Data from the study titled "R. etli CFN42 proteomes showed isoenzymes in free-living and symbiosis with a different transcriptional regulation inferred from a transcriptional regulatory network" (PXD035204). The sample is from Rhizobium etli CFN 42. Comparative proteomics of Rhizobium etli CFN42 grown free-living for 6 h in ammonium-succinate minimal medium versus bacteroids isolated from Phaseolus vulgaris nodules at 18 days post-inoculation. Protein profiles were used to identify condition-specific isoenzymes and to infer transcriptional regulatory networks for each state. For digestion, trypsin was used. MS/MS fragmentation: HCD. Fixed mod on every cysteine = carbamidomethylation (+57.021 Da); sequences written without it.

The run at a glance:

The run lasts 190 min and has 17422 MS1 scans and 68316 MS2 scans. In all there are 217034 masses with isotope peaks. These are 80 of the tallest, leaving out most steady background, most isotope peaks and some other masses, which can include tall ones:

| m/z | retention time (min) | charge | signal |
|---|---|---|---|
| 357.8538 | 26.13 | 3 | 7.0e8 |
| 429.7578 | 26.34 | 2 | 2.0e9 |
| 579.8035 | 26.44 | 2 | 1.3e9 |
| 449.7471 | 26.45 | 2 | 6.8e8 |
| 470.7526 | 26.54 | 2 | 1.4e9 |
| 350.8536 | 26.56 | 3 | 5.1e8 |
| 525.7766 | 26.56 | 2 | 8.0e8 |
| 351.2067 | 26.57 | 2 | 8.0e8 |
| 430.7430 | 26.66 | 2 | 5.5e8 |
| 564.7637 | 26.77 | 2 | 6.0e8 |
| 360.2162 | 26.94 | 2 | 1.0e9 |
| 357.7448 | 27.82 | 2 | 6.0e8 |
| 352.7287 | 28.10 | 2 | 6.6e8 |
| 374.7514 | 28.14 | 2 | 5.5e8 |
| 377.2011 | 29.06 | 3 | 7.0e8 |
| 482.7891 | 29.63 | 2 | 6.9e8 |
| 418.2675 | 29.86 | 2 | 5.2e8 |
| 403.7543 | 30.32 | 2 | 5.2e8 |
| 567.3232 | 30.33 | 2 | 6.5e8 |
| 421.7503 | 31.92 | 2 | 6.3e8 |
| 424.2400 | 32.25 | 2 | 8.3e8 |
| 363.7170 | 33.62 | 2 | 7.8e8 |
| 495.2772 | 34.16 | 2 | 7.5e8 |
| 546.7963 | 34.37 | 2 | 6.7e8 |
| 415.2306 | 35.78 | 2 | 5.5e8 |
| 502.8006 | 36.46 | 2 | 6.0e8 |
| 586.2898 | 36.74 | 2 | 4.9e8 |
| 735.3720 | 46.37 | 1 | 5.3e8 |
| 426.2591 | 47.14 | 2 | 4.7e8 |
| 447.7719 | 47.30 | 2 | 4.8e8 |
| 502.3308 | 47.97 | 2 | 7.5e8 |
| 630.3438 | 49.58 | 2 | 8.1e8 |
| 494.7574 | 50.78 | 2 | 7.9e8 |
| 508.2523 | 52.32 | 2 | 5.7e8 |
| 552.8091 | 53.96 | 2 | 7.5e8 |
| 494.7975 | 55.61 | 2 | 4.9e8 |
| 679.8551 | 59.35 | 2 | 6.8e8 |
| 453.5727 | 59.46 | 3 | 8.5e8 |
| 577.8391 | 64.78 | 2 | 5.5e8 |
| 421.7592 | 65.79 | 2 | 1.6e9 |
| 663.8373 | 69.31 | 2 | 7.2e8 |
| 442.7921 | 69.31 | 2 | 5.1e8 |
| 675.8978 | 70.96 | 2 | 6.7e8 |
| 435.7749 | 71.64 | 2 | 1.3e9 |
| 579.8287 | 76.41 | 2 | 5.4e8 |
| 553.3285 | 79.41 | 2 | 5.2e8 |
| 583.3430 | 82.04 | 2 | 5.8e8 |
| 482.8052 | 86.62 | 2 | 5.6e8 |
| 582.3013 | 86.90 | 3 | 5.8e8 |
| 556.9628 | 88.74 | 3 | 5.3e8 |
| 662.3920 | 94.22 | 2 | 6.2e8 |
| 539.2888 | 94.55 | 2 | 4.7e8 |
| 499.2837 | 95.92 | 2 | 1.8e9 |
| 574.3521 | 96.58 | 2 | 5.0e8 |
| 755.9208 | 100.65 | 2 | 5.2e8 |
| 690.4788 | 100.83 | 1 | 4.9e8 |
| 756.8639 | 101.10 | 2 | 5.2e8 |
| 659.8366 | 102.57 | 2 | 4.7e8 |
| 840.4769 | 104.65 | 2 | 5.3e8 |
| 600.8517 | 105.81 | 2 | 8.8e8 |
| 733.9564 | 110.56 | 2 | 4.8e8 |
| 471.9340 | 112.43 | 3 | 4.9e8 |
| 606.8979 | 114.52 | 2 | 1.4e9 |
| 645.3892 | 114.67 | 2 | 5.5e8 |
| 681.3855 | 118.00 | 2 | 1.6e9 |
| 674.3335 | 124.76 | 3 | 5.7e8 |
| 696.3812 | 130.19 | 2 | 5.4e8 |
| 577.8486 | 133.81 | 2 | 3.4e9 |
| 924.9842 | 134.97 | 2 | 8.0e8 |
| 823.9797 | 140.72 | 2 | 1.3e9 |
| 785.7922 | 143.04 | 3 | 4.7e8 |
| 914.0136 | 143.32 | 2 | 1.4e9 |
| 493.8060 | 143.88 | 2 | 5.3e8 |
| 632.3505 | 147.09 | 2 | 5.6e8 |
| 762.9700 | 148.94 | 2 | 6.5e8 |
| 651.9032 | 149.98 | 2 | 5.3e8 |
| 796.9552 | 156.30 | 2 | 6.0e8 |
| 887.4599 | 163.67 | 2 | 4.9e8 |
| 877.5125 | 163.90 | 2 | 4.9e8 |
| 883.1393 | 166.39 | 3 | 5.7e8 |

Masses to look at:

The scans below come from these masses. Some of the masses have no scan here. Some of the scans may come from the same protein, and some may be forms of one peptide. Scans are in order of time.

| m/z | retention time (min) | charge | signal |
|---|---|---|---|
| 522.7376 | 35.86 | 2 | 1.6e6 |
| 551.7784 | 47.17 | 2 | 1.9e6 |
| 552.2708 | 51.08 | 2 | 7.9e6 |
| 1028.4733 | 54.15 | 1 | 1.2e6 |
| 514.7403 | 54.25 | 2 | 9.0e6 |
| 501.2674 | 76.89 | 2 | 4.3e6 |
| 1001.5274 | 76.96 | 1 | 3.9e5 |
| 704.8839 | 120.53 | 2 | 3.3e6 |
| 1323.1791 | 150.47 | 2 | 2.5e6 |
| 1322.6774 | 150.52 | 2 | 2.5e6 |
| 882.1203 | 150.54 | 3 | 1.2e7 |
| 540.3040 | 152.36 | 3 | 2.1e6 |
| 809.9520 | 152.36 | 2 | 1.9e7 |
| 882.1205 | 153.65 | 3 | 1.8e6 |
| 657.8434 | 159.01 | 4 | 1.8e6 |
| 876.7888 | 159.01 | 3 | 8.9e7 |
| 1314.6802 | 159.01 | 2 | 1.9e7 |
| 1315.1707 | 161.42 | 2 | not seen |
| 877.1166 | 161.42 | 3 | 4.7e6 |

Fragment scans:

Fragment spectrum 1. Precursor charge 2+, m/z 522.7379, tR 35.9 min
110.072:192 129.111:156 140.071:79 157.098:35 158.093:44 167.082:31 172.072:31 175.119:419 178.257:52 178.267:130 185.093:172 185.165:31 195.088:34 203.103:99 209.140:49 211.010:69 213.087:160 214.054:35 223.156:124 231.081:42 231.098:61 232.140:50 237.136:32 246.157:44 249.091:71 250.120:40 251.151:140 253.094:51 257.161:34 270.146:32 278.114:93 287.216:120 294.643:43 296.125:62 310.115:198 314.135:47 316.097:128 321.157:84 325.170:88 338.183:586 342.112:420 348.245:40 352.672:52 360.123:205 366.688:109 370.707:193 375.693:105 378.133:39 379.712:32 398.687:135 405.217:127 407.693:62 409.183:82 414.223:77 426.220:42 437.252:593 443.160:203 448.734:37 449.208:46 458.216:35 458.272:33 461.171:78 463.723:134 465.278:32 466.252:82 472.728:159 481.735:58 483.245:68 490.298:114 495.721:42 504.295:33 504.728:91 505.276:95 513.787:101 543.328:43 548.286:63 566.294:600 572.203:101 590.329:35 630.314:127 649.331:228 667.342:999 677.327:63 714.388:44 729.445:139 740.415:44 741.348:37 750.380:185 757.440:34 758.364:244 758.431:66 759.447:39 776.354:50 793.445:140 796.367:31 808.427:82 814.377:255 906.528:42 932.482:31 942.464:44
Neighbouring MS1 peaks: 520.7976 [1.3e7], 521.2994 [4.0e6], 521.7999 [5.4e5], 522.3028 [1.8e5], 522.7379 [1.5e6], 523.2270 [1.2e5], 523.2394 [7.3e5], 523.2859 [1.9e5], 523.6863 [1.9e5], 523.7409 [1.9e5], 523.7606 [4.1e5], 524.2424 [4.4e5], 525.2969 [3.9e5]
Peak assignments: 158.093 y(1)-17; 175.119 y(1); 203.103 a(2); 213.087 b(2)-18; 231.081 internal TM(+15.99)-18; 231.098 b(2); 249.091 internal TM(+15.99); 314.135 b(3)-64; 321.157 y(2)-17; 325.170 y(5)-18^2; 338.183 y(2); 360.123 b(3)-18; 375.693 y(6)-64^2; 378.133 b(3); 398.687 y(6)-18^2; 407.693 y(6)^2; 426.220 y(7)-64^2; 437.252 y(3); 449.208 y(7)-18^2; 458.216 y(7)^2; 461.171 b(4)-18; 548.286 y(4)-18; 566.294 y(4); 649.331 y(5)-18; 667.342 y(5); 750.380 y(6)-64; 796.367 y(6)-18; 814.377 y(6)
Potential peptides:
1) ETM(+15.99)TEVYR	0.99

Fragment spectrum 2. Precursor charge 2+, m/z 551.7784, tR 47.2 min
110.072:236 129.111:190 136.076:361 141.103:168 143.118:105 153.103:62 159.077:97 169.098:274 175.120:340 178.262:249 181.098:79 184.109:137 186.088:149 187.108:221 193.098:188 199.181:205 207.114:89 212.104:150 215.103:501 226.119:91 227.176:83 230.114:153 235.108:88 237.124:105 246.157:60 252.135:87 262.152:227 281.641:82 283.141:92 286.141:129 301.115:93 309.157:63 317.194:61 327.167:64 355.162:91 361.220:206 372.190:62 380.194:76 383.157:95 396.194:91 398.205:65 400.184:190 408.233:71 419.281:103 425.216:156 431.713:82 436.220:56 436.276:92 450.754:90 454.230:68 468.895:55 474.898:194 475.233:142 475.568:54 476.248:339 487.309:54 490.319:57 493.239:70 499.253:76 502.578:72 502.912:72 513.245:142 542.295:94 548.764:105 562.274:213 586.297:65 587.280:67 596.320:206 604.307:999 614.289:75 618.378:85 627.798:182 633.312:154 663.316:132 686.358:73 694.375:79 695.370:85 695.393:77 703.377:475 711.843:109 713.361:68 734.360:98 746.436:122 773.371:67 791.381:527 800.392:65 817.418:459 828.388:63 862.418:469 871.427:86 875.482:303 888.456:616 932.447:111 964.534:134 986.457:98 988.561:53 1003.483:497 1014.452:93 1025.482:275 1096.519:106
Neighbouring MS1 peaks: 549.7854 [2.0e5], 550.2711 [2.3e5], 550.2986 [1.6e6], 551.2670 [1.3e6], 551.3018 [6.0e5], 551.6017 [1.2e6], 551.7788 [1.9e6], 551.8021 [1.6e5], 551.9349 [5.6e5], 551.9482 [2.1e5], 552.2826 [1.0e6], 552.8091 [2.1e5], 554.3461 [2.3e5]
Peak assignments: 175.120 y(1); 187.108 a(2); 215.103 b(2); 262.152 y(2); 286.141 b(3); 301.115 internal DAN; 361.220 y(3); 372.190 a(4); 383.157 b(4)-17; 400.184 b(4); 436.220 y(8)-17^2; 476.248 y(4); 493.239 y(9)-18^2; 499.253 b(5); 586.297 y(5)-18; 587.280 y(5)-17; 604.307 y(5); 703.377 y(6); 800.392 y(7)-17; 817.418 y(7); 871.427 y(8)-17; 888.456 y(8); 986.457 y(9)-17; 1003.483 y(9)
Potential peptides:
1) VDANVQDVSR	0.99
Probably co-isolated: AGTPAGTAYAGTAHYSR [z=3] - 230.114 b(3); 327.167 b(4); 398.205 b(5); 425.216 y(3); 562.274 y(4); 633.312 y(5); 734.360 y(6); 791.381 y(7); 862.418 y(8); 1025.482 y(9); 1096.519 y(10)

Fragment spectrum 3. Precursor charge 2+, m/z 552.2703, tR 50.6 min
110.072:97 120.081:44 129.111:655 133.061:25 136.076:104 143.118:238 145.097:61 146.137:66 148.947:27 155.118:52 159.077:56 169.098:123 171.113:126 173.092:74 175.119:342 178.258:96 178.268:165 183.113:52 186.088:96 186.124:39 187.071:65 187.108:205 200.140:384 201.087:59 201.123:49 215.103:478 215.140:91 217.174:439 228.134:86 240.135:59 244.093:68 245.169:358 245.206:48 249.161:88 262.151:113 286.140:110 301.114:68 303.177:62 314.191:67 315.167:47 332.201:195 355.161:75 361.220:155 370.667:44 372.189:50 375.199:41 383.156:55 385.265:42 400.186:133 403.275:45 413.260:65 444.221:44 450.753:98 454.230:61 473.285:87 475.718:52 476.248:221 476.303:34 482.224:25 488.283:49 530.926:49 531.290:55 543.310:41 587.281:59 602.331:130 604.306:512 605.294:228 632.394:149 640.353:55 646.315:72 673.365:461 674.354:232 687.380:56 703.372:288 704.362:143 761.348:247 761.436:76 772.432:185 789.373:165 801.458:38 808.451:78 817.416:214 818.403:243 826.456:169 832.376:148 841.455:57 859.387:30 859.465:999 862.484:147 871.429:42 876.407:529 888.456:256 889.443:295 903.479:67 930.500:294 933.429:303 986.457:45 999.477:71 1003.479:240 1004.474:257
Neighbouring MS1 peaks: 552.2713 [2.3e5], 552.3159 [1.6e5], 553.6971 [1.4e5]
Against scan 2, the neutral mass is about 0.98 Da heavier. Shared peaks include that scan's b(2), b(3), b(4), y(1), y(2), y(3) and y(4). Moved by the same mass: scan 2's y(5) to 605.294, y(6) to 704.362, y(7) to 818.403, y(8) to 889.443, y(9) to 1004.474.
Peak assignments: 175.119 y(1); 187.108 a(2); 215.103 b(2); 262.151 y(2); 286.140 b(3); 301.114 internal DAN; 361.220 y(3); 372.189 a(4); 383.156 b(4)-17; 400.186 b(4); 476.248 y(4); 482.224 b(5)-17; 587.281 y(5)-18; 605.294 y(5); 704.362 y(6); 818.403 y(7); 871.429 y(8)-18; 889.443 y(8); 986.457 y(9)-18; 1004.474 y(9)
Potential peptides:
1) VDANVQ(+0.98)DVSR	0.65
2) VDAN(+0.98)VQDVSR	0.25
Too few site-determining ions to place the modification firmly.

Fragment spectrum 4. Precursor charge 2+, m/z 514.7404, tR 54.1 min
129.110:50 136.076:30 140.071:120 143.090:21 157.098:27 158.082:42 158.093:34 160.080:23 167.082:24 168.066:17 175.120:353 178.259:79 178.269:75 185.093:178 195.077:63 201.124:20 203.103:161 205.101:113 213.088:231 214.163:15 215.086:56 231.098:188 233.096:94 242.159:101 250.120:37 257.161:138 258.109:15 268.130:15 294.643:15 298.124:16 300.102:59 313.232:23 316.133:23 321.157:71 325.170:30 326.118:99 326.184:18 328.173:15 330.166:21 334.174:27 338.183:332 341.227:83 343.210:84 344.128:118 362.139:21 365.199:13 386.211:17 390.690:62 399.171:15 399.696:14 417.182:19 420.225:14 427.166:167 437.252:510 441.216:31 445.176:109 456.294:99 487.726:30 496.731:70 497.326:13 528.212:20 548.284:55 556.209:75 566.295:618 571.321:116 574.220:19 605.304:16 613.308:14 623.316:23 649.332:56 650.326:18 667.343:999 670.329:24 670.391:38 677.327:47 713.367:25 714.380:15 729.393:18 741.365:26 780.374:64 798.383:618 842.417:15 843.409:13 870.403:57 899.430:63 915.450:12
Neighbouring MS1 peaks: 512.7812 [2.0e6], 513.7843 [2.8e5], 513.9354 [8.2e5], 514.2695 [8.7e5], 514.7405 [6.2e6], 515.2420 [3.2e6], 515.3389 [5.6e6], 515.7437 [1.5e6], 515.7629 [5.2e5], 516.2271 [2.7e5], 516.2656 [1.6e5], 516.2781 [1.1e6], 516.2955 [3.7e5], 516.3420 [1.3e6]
Compared with scan 1, this peptide measures about 15.99 Da lighter. Recurring here: scan 1's b(2), y(1), y(2), y(3), y(4) and y(5). Moved by the same mass, divided by the ion's charge: scan 1's b(3) to 362.139, y(6) to 798.383, y(6)^2 to 399.696.
Peak assignments: 136.076 immonium Y; 158.093 y(1)-17; 175.120 y(1); 203.103 a(2); 205.101 internal TM-28; 213.088 b(2)-18; 215.086 internal TM-18; 231.098 b(2); 233.096 internal TM; 321.157 y(2)-17; 325.170 y(5)-18^2; 330.166 internal TEV; 334.174 y(5)^2; 338.183 y(2); 344.128 b(3)-18; 362.139 b(3); 390.690 y(6)-18^2; 399.696 y(6)^2; 420.225 y(3)-17; 437.252 y(3); 441.216 y(7)-18^2; 445.176 b(4)-18; 548.284 y(4)-18; 566.295 y(4); 574.220 b(5)-18; 649.332 y(5)-18; 667.343 y(5); 780.374 y(6)-18; 798.383 y(6); 899.430 y(7)
Potential peptides:
1) ETMTEVYR	0.99

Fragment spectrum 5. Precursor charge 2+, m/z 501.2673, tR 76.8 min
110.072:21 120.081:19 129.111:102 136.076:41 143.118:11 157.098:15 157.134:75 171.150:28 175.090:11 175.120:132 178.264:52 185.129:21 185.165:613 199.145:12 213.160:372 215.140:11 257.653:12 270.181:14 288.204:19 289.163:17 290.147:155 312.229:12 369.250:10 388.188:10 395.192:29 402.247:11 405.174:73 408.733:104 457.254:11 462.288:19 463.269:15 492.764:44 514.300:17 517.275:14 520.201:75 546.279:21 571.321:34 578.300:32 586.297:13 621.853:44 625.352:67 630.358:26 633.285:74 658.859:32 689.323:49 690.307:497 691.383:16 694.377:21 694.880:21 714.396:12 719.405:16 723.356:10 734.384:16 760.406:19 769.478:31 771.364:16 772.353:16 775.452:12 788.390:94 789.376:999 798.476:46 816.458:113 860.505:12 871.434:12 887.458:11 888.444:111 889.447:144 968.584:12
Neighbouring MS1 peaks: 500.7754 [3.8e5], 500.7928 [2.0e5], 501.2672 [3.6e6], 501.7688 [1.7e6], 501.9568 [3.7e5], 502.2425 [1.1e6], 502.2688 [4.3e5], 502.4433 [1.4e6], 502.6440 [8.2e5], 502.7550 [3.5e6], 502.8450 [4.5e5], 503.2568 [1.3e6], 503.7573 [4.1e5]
Peak assignments: 157.098 internal VG; 171.150 internal VV-28; 175.120 y(1); 185.165 a(2); 199.145 internal VV; 213.160 b(2); 270.181 internal VGL; 290.147 y(2); 312.229 b(3); 369.250 b(4); 395.192 y(7)^2; 405.174 y(3); 520.201 y(4); 633.285 y(5); 690.307 y(6); 694.377 b(7)-18; 771.364 y(7)-18; 772.353 y(7)-17; 789.376 y(7); 888.444 y(8)
Potential peptides:
1) IVVGLN(+0.98)DDR	0.99

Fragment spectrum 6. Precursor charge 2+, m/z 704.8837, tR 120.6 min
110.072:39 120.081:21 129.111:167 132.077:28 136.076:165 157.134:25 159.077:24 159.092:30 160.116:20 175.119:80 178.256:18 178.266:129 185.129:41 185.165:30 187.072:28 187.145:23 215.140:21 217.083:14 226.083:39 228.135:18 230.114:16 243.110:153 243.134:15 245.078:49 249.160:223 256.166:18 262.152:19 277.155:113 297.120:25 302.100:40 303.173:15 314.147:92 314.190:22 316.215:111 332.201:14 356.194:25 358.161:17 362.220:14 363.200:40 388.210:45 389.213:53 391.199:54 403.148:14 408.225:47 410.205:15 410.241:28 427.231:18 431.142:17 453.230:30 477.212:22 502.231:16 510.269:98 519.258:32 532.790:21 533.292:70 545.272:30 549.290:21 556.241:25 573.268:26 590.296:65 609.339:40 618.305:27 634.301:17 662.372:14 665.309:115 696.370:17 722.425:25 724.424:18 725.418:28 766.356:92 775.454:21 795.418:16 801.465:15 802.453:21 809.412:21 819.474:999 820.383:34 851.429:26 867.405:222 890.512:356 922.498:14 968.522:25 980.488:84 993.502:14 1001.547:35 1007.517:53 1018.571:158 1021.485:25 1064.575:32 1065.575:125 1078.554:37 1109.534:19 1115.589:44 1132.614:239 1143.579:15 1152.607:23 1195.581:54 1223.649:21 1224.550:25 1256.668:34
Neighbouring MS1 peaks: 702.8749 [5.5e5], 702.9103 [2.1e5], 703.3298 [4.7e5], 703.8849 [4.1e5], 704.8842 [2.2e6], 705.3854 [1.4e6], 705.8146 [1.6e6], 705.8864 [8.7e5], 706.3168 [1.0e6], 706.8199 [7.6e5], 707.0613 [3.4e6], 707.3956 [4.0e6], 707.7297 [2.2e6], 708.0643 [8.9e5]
Peak assignments: 120.081 immonium F; 136.076 immonium Y; 175.119 y(1); 228.135 internal LN; 243.110 internal NQ; 249.160 a(2); 262.152 y(2); 277.155 b(2); 314.147 internal NQA; 356.194 internal LNQ; 363.200 y(3); 391.199 b(3); 410.241 y(7)^2; 427.231 internal LNQA; 502.231 b(4)-17; 510.269 y(4); 519.258 b(4); 573.268 b(5)-17; 590.296 b(5); 609.339 y(5); 696.370 parent-17^2; 722.425 y(6); 801.465 y(7)-18; 802.453 y(7)-17; 819.474 y(7); 890.512 y(8); 1001.547 y(9)-17; 1018.571 y(9); 1115.589 y(10)-17; 1132.614 y(10)
Potential peptides:
1) YLNQAPLVFTSR	0.99

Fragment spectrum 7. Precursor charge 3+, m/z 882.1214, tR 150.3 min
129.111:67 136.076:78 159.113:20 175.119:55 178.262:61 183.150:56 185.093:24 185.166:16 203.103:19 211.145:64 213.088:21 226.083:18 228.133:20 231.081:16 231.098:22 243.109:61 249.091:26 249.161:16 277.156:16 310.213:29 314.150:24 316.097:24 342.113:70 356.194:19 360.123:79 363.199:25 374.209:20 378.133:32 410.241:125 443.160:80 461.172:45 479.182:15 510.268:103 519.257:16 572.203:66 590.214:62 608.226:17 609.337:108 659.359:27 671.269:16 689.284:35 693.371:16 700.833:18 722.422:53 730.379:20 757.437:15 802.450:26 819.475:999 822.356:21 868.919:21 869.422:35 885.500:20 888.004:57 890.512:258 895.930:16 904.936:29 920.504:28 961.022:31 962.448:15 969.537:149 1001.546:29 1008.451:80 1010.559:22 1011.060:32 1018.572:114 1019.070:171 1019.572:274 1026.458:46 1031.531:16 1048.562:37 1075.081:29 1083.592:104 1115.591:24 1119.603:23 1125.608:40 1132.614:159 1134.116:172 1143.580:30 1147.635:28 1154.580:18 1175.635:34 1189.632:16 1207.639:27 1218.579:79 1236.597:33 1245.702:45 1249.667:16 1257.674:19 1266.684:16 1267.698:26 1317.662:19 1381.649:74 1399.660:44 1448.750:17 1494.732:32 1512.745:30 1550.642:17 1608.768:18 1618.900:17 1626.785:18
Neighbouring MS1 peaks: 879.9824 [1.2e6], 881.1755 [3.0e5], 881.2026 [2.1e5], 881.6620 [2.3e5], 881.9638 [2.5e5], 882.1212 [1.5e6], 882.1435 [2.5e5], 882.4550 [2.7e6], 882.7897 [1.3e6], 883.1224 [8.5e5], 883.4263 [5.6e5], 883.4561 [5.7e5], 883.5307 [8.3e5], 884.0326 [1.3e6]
Compared with scan 1, the neutral mass is about 1599.88 Da heavier. The peaks in common include scan 1's b(2), b(3) and y(1). Moved by the same mass, divided by the ion's charge: that scan's y(6)^2 to 1207.639 (y(20)^2 here).
Peak assignments: 136.076 immonium Y; 175.119 y(1); 183.150 internal PL-28; 203.103 a(2); 211.145 internal PL; 213.088 b(2)-18; 228.133 internal LN; 231.081 internal TM(+15.99)-18; 231.098 b(2); 243.109 internal NQ; 249.091 internal TM(+15.99); 249.161 internal LY-28; 277.156 internal LY; 310.213 internal PLV; 314.150 internal NQA; 356.194 internal LNQ; 360.123 b(3)-18; 363.199 y(3); 374.209 internal PLY; 378.133 b(3); 410.241 y(7)^2; 461.172 b(4)-18; 479.182 b(4); 510.268 y(4); 519.257 internal YLNQ; 590.214 b(5)-18; 608.226 b(5); 609.337 y(5); 689.284 b(6)-18; 722.422 y(6); 802.450 y(7)-17; 819.475 y(7); 868.919 b(14)-18^2; 869.422 b(14)-17^2; 888.004 y(15)^2; 890.512 y(8); 904.936 b(15)-17^2; 961.022 y(16)-17^2; 969.537 y(16)^2; 1001.546 y(9)-17; 1008.451 b(8)-18; 1010.559 y(17)-17^2; 1011.060 y(17)-17^2 M+1; 1018.572 y(9); 1019.070 y(17)^2; 1019.572 y(17)^2 M+1; 1026.458 b(8); 1075.081 y(18)-17^2; 1083.592 y(18)^2; 1115.591 y(10)-17; 1125.608 y(19)-17^2; 1132.614 y(10); 1134.116 y(19)^2; 1175.635 y(20)-64^2; 1207.639 y(20)^2; 1218.579 b(10)-18; 1236.597 b(10); 1245.702 y(11); 1381.649 b(11)-18; 1399.660 b(11); 1448.750 b(12)-64; 1494.732 b(12)-18; 1512.745 b(12); 1608.768 b(13)-18; 1618.900 y(14); 1626.785 b(13)
Potential peptides:
1) ETM(+15.99)TEVYRPLYLNQAPLVFTSR	0.99

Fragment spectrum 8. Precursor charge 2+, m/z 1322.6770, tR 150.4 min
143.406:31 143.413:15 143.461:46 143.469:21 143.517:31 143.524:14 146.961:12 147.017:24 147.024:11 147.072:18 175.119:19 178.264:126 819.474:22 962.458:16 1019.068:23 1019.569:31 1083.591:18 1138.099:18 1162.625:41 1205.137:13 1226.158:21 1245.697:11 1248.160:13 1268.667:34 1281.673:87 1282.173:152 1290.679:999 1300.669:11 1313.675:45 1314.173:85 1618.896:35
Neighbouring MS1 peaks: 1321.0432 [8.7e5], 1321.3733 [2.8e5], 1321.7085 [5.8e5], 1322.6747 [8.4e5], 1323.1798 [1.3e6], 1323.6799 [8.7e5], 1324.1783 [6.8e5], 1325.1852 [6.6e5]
The same neutral mass as scan 7, in a different charge state and at about the same time. The peaks in common include scan 7's y(1), y(7), y(11), y(14), y(17)^2 and y(18)^2.
Peak assignments: 175.119 y(1); 819.474 y(7); 962.458 b(8)-64; 1019.068 y(17)^2; 1019.569 y(17)^2 M+1; 1083.591 y(18)^2; 1245.697 y(11); 1290.679 parent-64^2; 1313.675 parent-18^2; 1314.173 parent-17^2; 1618.896 y(14)
Potential peptides:
1) ETM(+15.99)TEVYRPLYLNQAPLVFTSR	0.90

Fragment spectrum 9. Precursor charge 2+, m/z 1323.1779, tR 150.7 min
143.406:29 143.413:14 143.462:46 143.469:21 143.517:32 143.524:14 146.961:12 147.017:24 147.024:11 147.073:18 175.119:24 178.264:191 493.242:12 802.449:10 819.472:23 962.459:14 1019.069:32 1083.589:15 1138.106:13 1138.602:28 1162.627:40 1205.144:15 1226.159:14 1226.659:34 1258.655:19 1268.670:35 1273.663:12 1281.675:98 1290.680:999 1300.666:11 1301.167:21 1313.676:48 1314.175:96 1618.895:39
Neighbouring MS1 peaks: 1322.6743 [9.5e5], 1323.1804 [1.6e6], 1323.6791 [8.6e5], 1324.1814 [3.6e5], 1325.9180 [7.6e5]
Peak assignments: 175.119 y(1); 493.242 y(4)-17; 802.449 y(7)-17; 819.472 y(7); 962.459 b(8)-64; 1019.069 y(17)^2; 1083.589 y(18)^2; 1290.680 parent-64^2; 1313.676 parent-18^2; 1314.175 parent-18^2 M+1; 1618.895 y(14)
Potential peptides:
1) ETM(+15.99)TEVYRPLYLNQAPLVFTSR picked at isotope +1	0.60

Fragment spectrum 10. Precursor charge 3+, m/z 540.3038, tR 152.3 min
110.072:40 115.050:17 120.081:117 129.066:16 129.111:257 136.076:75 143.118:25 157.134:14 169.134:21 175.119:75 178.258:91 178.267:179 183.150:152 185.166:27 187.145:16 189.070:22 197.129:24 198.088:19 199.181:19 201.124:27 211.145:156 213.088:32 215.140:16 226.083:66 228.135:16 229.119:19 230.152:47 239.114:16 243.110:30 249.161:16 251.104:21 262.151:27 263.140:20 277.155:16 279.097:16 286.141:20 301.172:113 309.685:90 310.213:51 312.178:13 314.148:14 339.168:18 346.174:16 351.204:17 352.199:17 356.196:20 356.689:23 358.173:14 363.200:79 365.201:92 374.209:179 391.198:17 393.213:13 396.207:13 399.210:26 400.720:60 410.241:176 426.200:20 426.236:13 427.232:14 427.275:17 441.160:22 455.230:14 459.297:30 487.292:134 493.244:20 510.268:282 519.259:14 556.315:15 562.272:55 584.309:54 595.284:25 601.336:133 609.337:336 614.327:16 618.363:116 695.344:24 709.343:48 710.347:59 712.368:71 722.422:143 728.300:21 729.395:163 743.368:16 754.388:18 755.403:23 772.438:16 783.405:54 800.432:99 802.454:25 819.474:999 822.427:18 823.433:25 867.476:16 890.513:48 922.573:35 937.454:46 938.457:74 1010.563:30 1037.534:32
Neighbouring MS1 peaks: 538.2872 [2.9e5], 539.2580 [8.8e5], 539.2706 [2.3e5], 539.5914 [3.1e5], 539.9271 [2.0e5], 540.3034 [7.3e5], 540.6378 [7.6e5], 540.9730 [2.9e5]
Against scan 6, this peptide measures about 210.14 Da heavier. Recurring here: that scan's y(2), y(3), y(4), y(5), y(6), y(7), y(7)^2 and y(8). Moved by the same mass: that scan's b(2) to 487.292 (b(4) here), b(3) to 601.336 (b(5) here), b(4) to 729.395 (b(6) here), b(5) to 800.432 (b(7) here).
Peak assignments: 120.081 immonium F; 136.076 immonium Y; 175.119 y(1); 183.150 a(2); 211.145 b(2); 228.135 internal LN; 243.110 internal NQ; 249.161 internal LY-28; 262.151 y(2); 277.155 internal LY; 310.213 internal PLV; 314.148 internal NQA; 346.174 y(3)-17; 356.196 b(3)-18; 363.200 y(3); 374.209 b(3); 391.198 internal YLN; 410.241 y(7)^2; 427.232 internal LNQA; 459.297 a(4); 487.292 b(4); 493.244 y(4)-17; 510.268 y(4); 519.259 internal YLNQ; 584.309 b(5)-17; 601.336 b(5); 609.337 y(5); 712.368 b(6)-17; 722.422 y(6); 729.395 b(6); 772.438 a(7); 783.405 b(7)-17; 800.432 b(7); 802.454 y(7)-17; 819.474 y(7); 890.513 y(8); 1010.563 b(9)
Potential peptides:
1) PLYLNQAPLVFTSR	0.99

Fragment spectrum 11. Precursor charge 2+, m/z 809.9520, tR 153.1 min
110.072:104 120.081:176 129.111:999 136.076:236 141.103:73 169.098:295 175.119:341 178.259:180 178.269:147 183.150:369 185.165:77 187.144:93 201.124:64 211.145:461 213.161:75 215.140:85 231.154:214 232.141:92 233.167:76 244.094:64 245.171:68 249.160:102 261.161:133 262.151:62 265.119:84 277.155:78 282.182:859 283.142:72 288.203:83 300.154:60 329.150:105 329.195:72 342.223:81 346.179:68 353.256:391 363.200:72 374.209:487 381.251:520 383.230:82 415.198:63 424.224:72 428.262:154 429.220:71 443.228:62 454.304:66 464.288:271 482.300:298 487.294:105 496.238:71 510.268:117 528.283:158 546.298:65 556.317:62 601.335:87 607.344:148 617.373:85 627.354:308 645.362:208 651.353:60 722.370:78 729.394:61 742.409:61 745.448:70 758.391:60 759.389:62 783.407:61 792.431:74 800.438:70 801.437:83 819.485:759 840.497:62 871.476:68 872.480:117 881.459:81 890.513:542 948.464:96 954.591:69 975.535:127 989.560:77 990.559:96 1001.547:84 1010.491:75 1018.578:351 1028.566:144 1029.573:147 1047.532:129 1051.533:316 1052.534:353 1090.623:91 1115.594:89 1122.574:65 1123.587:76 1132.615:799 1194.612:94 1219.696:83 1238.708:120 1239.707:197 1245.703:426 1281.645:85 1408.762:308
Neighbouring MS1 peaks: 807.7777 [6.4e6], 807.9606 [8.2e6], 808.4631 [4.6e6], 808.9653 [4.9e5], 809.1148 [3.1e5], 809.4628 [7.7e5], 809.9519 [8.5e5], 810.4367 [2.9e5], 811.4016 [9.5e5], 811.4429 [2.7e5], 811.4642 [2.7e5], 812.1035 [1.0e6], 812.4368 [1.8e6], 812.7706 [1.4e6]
Same neutral mass as scan 10, at another charge. Recurring here: that scan's b(5), b(6), b(7), y(1), y(2), y(3), y(4) and y(8).
Peak assignments: 120.081 immonium F; 136.076 immonium Y; 175.119 y(1); 183.150 a(2); 211.145 b(2); 262.151 y(2); 282.182 internal APL; 363.200 y(3); 374.209 b(3); 381.251 internal APLV; 487.294 b(4); 510.268 y(4); 601.335 b(5); 645.362 internal PLVFTS; 729.394 b(6); 783.407 b(7)-17; 800.438 b(7); 801.437 parent-17^2; 890.513 y(8); 1001.547 y(9)-17; 1018.578 y(9); 1115.594 y(10)-17; 1132.615 y(10); 1238.708 b(11)-18; 1245.703 y(11); 1408.762 y(12)
Potential peptides:
1) PLYLNQAPLVFTSR	0.99

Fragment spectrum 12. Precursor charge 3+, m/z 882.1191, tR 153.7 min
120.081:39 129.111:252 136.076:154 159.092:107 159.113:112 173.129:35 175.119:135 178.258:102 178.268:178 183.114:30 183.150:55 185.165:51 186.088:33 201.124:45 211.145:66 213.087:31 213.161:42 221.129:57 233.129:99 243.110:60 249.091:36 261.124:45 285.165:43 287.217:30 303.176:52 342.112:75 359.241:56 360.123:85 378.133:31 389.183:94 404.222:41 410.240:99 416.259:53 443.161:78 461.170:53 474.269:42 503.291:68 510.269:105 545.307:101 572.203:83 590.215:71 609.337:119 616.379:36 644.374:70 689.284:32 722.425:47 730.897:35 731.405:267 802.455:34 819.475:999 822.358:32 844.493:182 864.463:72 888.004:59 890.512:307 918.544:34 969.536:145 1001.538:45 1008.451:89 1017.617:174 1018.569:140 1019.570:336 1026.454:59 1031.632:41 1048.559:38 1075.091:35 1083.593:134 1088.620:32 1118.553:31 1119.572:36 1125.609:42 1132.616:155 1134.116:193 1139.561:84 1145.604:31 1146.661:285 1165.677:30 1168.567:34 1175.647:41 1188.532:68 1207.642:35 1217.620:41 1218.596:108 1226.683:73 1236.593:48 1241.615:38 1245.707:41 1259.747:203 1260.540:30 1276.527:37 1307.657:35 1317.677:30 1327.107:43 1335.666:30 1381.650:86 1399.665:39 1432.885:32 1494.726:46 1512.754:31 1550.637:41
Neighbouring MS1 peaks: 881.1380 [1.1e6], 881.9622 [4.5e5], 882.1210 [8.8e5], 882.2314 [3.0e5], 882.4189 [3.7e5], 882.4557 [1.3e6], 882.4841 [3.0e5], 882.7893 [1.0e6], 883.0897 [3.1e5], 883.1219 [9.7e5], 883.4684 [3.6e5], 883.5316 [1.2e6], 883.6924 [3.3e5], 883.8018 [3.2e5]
The same neutral mass as scan 8, at another charge, but 3 min later. Shared peaks include scan 8's y(1), y(7), y(11) and y(18)^2.
Peak assignments: 120.081 immonium F; 136.076 immonium Y; 175.119 y(1); 183.150 internal PL-28; 185.165 internal LV-28; 211.145 internal PL; 213.087 b(2)-18; 213.161 internal LV; 243.110 internal NQ; 249.091 internal TM(+15.99); 360.123 b(3)-18; 378.133 b(3); 410.240 y(7)^2; 461.170 b(4)-18; 510.269 y(4); 590.215 b(5)-18; 609.337 y(5); 689.284 b(6)-18; 722.425 y(6); 802.455 y(7)-17; 819.475 y(7); 888.004 y(15)^2; 890.512 y(8); 969.536 y(16)^2; 1001.538 y(9)-17; 1008.451 b(8)-18; 1018.569 y(9); 1026.454 b(8); 1083.593 y(18)^2; 1125.609 y(19)-17^2; 1132.616 y(10); 1134.116 y(19)^2; 1207.642 y(20)^2; 1218.596 b(10)-18; 1236.593 b(10); 1245.707 y(11); 1335.666 b(11)-64; 1381.650 b(11)-18; 1399.665 b(11); 1494.726 b(12)-18; 1512.754 b(12)
Potential peptides:
1) ETM(+15.99)TEVYRPLYLNQAPLVFTSR	0.99

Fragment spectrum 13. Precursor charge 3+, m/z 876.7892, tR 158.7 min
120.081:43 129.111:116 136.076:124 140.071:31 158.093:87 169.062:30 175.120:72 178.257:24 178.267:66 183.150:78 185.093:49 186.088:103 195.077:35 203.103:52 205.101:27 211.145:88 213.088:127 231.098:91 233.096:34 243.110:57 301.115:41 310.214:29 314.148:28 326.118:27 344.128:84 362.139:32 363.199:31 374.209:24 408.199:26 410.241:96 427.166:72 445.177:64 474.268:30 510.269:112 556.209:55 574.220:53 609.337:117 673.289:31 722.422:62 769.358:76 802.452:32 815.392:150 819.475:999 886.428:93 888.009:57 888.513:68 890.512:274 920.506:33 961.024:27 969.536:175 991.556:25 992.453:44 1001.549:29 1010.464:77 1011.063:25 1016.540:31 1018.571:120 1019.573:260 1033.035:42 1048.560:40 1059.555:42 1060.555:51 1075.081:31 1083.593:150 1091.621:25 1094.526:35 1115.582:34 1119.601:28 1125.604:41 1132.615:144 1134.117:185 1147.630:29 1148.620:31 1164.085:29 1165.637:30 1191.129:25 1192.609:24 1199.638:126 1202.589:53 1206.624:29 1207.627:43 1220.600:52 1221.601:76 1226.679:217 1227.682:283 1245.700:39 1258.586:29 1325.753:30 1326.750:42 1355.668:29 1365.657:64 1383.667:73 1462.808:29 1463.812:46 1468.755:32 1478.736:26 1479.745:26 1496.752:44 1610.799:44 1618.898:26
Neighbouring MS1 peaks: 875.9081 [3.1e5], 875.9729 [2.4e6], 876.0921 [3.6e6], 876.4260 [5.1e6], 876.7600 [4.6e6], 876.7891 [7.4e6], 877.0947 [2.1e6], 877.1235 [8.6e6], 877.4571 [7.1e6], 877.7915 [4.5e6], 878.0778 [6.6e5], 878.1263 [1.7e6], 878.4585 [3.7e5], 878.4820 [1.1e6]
Against scan 12, this peptide measures about 15.99 Da lighter. Recurring here: that scan's y(8), y(9), y(10), y(11), y(15)^2, y(16)^2, y(18)^2 and y(19)^2. Moved by the same mass: that scan's b(3) to 362.139, b(8) to 1010.464, b(10) to 1220.600, b(11) to 1383.667, b(12) to 1496.752.
Peak assignments: 120.081 immonium F; 136.076 immonium Y; 158.093 y(1)-17; 175.120 y(1); 183.150 internal PL-28; 203.103 a(2); 205.101 internal TM-28; 211.145 internal PL; 213.088 b(2)-18; 231.098 b(2); 233.096 internal TM; 243.110 internal NQ; 310.214 internal PLV; 314.148 internal NQA; 344.128 b(3)-18; 362.139 b(3); 363.199 y(3); 374.209 internal PLY; 410.241 y(7)^2; 445.177 b(4)-18; 510.269 y(4); 574.220 b(5)-18; 609.337 y(5); 673.289 b(6)-18; 722.422 y(6); 802.452 y(7)-17; 819.475 y(7); 888.009 y(15)^2; 888.513 y(15)^2 M+1; 890.512 y(8); 961.024 y(16)-17^2; 969.536 y(16)^2; 992.453 b(8)-18; 1001.549 y(9)-17; 1010.464 b(8); 1018.571 y(9); 1075.081 y(18)-17^2; 1083.593 y(18)^2; 1115.582 y(10)-17; 1125.604 y(19)-17^2; 1132.615 y(10); 1134.117 y(19)^2; 1191.129 y(20)-17^2; 1192.609 a(10); 1199.638 y(20)^2; 1202.589 b(10)-18; 1220.600 b(10); 1221.601 b(10) M+1; 1227.682 y(11)-18; 1245.700 y(11); 1355.668 a(11); 1365.657 b(11)-18; 1383.667 b(11); 1468.755 a(12); 1478.736 b(12)-18; 1479.745 b(12)-18 M+1; 1496.752 b(12); 1610.799 b(13); 1618.898 y(14)
Potential peptides:
1) ETMTEVYRPLYLNQAPLVFTSR	0.99

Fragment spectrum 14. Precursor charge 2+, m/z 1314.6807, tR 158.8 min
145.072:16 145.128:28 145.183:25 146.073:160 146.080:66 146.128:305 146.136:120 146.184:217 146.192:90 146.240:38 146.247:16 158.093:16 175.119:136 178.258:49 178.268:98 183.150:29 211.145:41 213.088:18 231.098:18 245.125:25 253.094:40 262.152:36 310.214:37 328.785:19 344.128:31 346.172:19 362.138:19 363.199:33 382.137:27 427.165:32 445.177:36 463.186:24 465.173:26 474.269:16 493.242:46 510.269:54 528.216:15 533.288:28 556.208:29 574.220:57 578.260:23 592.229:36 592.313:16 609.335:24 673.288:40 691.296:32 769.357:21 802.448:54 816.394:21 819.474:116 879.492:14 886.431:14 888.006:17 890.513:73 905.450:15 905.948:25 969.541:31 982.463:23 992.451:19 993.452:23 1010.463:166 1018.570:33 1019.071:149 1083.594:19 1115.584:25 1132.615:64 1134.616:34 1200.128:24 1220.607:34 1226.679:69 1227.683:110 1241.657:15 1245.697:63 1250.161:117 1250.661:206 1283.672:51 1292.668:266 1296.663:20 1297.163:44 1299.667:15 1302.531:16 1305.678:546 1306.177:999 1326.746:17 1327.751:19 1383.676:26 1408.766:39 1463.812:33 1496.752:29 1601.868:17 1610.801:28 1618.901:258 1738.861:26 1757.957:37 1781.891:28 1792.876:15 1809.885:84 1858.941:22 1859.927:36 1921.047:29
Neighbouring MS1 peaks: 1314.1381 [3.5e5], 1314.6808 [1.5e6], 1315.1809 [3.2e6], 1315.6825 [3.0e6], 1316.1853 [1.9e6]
The same neutral mass as scan 13, in a different charge state and at about the same time. The peaks in common include scan 13's y(8), y(9), y(10), y(11), y(14), y(15)^2, y(16)^2 and y(18)^2.
Peak assignments: 158.093 y(1)-17; 175.119 y(1); 183.150 internal PL-28; 211.145 internal PL; 213.088 b(2)-18; 231.098 b(2); 245.125 y(2)-17; 262.152 y(2); 310.214 internal PLV; 344.128 b(3)-18; 346.172 y(3)-17; 362.138 b(3); 363.199 y(3); 445.177 b(4)-18; 463.186 b(4); 493.242 y(4)-17; 510.269 y(4); 574.220 b(5)-18; 592.229 b(5); 592.313 y(5)-17; 609.335 y(5); 673.288 b(6)-18; 691.296 b(6); 802.448 y(7)-17; 819.474 y(7); 879.492 y(15)-17^2; 888.006 y(15)^2; 890.513 y(8); 905.450 b(15)^2; 905.948 b(15)^2 M+1; 969.541 y(16)^2; 982.463 a(8); 992.451 b(8)-18; 993.452 b(8)-18 M+1; 1010.463 b(8); 1018.570 y(9); 1019.071 y(17)^2; 1083.594 y(18)^2; 1115.584 y(10)-17; 1132.615 y(10); 1220.607 b(10); 1227.683 y(11)-18; 1241.657 y(21)-17^2; 1245.697 y(11); 1250.161 y(21)^2; 1250.661 y(21)^2 M+1; 1305.678 parent-18^2; 1306.177 parent-17^2; 1383.676 b(11); 1408.766 y(12); 1496.752 b(12); 1601.868 y(14)-17; 1610.801 b(13); 1618.901 y(14); 1738.861 b(14); 1757.957 y(15)-17; 1781.891 a(15); 1792.876 b(15)-17; 1809.885 b(15); 1921.047 y(16)-17
Potential peptides:
1) ETMTEVYRPLYLNQAPLVFTSR	0.99

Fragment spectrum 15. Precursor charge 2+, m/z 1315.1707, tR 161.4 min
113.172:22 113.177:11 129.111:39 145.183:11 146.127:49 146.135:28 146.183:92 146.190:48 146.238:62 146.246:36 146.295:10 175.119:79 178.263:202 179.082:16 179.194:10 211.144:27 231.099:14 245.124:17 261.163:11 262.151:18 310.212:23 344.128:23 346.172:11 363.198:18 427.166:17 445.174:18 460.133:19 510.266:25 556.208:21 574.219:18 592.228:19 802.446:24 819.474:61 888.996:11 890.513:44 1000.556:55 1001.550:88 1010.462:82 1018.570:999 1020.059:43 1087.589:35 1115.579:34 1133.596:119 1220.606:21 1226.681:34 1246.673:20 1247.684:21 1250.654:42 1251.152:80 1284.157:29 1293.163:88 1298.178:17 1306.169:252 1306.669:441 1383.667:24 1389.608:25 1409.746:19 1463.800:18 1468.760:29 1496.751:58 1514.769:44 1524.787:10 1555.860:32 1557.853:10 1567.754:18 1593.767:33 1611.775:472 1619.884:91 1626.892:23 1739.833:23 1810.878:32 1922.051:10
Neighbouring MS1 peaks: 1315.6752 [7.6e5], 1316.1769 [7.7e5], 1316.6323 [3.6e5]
Compared with scan 14, this peptide measures about 0.98 Da heavier. The peaks in common include scan 14's b(12), y(1), y(2), y(3), y(4), y(7), y(8) and y(9). Moved by the same mass: scan 14's b(13) to 1611.775, b(14) to 1739.833, b(15) to 1810.878, y(10) to 1133.596, y(11) to 1246.673.
Peak assignments: 175.119 y(1); 211.144 internal PL; 231.099 b(2); 245.124 y(2)-17; 262.151 y(2); 310.212 internal PLV; 344.128 b(3)-18; 346.172 y(3)-17; 363.198 y(3); 445.174 b(4)-18; 510.266 y(4); 574.219 b(5)-18; 592.228 b(5); 802.446 y(7)-17; 819.474 y(7); 890.513 y(8); 1000.556 y(9)-18; 1001.550 y(9)-17; 1010.462 b(8); 1018.570 y(9); 1115.579 y(10)-18; 1133.596 y(10); 1220.606 b(10); 1246.673 y(11); 1247.684 y(11) M+1; 1250.654 y(21)^2; 1251.152 y(21)^2 M+1; 1306.169 parent-18^2; 1306.669 parent-17^2; 1383.667 b(11); 1409.746 y(12); 1468.760 a(12); 1496.751 b(12); 1593.767 b(13)-18; 1611.775 b(13); 1619.884 y(14); 1739.833 b(14); 1810.878 b(15)
Potential peptides:
1) ETMTEVYRPLYLN(+0.98)QAPLVFTSR	0.99

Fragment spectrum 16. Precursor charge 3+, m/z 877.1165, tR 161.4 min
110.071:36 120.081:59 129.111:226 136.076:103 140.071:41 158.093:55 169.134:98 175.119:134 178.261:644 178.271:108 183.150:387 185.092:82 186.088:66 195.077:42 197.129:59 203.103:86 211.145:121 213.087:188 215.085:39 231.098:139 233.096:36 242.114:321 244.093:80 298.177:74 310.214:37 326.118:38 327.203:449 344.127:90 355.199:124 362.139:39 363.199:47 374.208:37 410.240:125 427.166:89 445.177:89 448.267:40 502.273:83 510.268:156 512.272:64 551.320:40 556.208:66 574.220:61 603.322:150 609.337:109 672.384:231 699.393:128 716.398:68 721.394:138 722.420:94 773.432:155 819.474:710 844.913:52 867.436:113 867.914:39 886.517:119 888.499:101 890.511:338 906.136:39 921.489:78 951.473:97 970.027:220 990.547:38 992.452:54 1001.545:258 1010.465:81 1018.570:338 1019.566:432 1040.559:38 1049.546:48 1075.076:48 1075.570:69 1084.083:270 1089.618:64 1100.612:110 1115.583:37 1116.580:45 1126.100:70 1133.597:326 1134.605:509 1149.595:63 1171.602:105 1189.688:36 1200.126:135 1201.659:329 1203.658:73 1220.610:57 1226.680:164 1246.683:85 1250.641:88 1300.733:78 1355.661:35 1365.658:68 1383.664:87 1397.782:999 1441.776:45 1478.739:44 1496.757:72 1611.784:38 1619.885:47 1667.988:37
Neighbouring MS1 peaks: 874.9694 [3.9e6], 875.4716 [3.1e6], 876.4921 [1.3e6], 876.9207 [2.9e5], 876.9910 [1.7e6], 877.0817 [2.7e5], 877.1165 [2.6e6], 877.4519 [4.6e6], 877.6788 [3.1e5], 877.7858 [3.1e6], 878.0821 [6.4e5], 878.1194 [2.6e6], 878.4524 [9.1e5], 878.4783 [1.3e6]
Same neutral mass as scan 15, in a different charge state and at about the same time. Recurring here: that scan's y(4), y(7), y(8), y(9), y(10), y(11), y(14) and y(21)^2.
Peak assignments: 120.081 immonium F; 136.076 immonium Y; 158.093 y(1)-17; 175.119 y(1); 183.150 internal PL-28; 203.103 a(2); 211.145 internal PL; 213.087 b(2)-18; 215.085 internal TM-18; 231.098 b(2); 233.096 internal TM; 244.093 internal N(+0.98)Q; 310.214 internal PLV; 344.127 b(3)-18; 362.139 b(3); 363.199 y(3); 374.208 internal PLY; 410.240 y(7)^2; 445.177 b(4)-18; 510.268 y(4); 574.220 b(5)-18; 609.337 y(5); 722.420 y(6); 819.474 y(7); 888.499 y(15)^2; 890.511 y(8); 970.027 y(16)^2; 992.452 b(8)-18; 1001.545 y(9)-17; 1010.465 b(8); 1018.570 y(9); 1019.566 y(17)^2; 1075.076 y(18)-18^2; 1075.570 y(18)-17^2; 1084.083 y(18)^2; 1115.583 y(10)-18; 1116.580 y(10)-17; 1126.100 y(19)-17^2; 1133.597 y(10); 1134.605 y(19)^2; 1200.126 y(20)^2; 1220.610 b(10); 1246.683 y(11); 1250.641 y(21)^2; 1355.661 a(11); 1365.658 b(11)-18; 1383.664 b(11); 1478.739 b(12)-18; 1496.757 b(12); 1611.784 b(13); 1619.885 y(14)
Potential peptides:
1) ETMTEVYRPLYLN(+0.98)QAPLVFTSR	0.99

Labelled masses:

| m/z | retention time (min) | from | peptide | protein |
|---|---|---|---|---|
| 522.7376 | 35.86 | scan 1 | ETM(+15.99)TEVYR | rkpK |
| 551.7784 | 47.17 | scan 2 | VDANVQDVSR | rkpK |
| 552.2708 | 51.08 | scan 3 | VDANVQ(+0.98)DVSR (site uncertain) | rkpK |
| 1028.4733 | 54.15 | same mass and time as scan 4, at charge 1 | ETMTEVYR | rkpK |
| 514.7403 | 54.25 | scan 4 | ETMTEVYR | rkpK |
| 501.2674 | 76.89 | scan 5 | IVVGLN(+0.98)DDR | rkpK |
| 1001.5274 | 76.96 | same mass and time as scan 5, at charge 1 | IVVGLN(+0.98)DDR | rkpK |
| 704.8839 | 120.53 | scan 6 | YLNQAPLVFTSR | rkpK |
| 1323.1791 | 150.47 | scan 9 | ETM(+15.99)TEVYRPLYLNQAPLVFTSR picked at isotope +1 (uncertain) | rkpK, if the peptide is right |
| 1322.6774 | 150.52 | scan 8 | ETM(+15.99)TEVYRPLYLNQAPLVFTSR | rkpK |
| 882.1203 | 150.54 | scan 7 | ETM(+15.99)TEVYRPLYLNQAPLVFTSR | rkpK |
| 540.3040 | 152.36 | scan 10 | PLYLNQAPLVFTSR | rkpK |
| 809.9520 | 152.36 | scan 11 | PLYLNQAPLVFTSR | rkpK |
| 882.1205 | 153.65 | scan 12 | ETM(+15.99)TEVYRPLYLNQAPLVFTSR | rkpK |
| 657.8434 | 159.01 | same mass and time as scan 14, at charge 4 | ETMTEVYRPLYLNQAPLVFTSR | rkpK |
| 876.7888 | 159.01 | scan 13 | ETMTEVYRPLYLNQAPLVFTSR | rkpK |
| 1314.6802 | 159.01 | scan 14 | ETMTEVYRPLYLNQAPLVFTSR | rkpK |
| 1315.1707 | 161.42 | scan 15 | ETMTEVYRPLYLN(+0.98)QAPLVFTSR | rkpK |
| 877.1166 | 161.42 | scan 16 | ETMTEVYRPLYLN(+0.98)QAPLVFTSR | rkpK |

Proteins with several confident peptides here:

- Scans 1, 2, 3, 4, 5, 6, 7, 8, 10, 11, 12, 13, 14, 15 and 16: 6 peptides of UDP-glucose 6-dehydrogenase (rkpK, Q2K584). These scans cover residues 164-172, 175-196 and 227-236 of its 435 residues. Scan 9 may belong here too.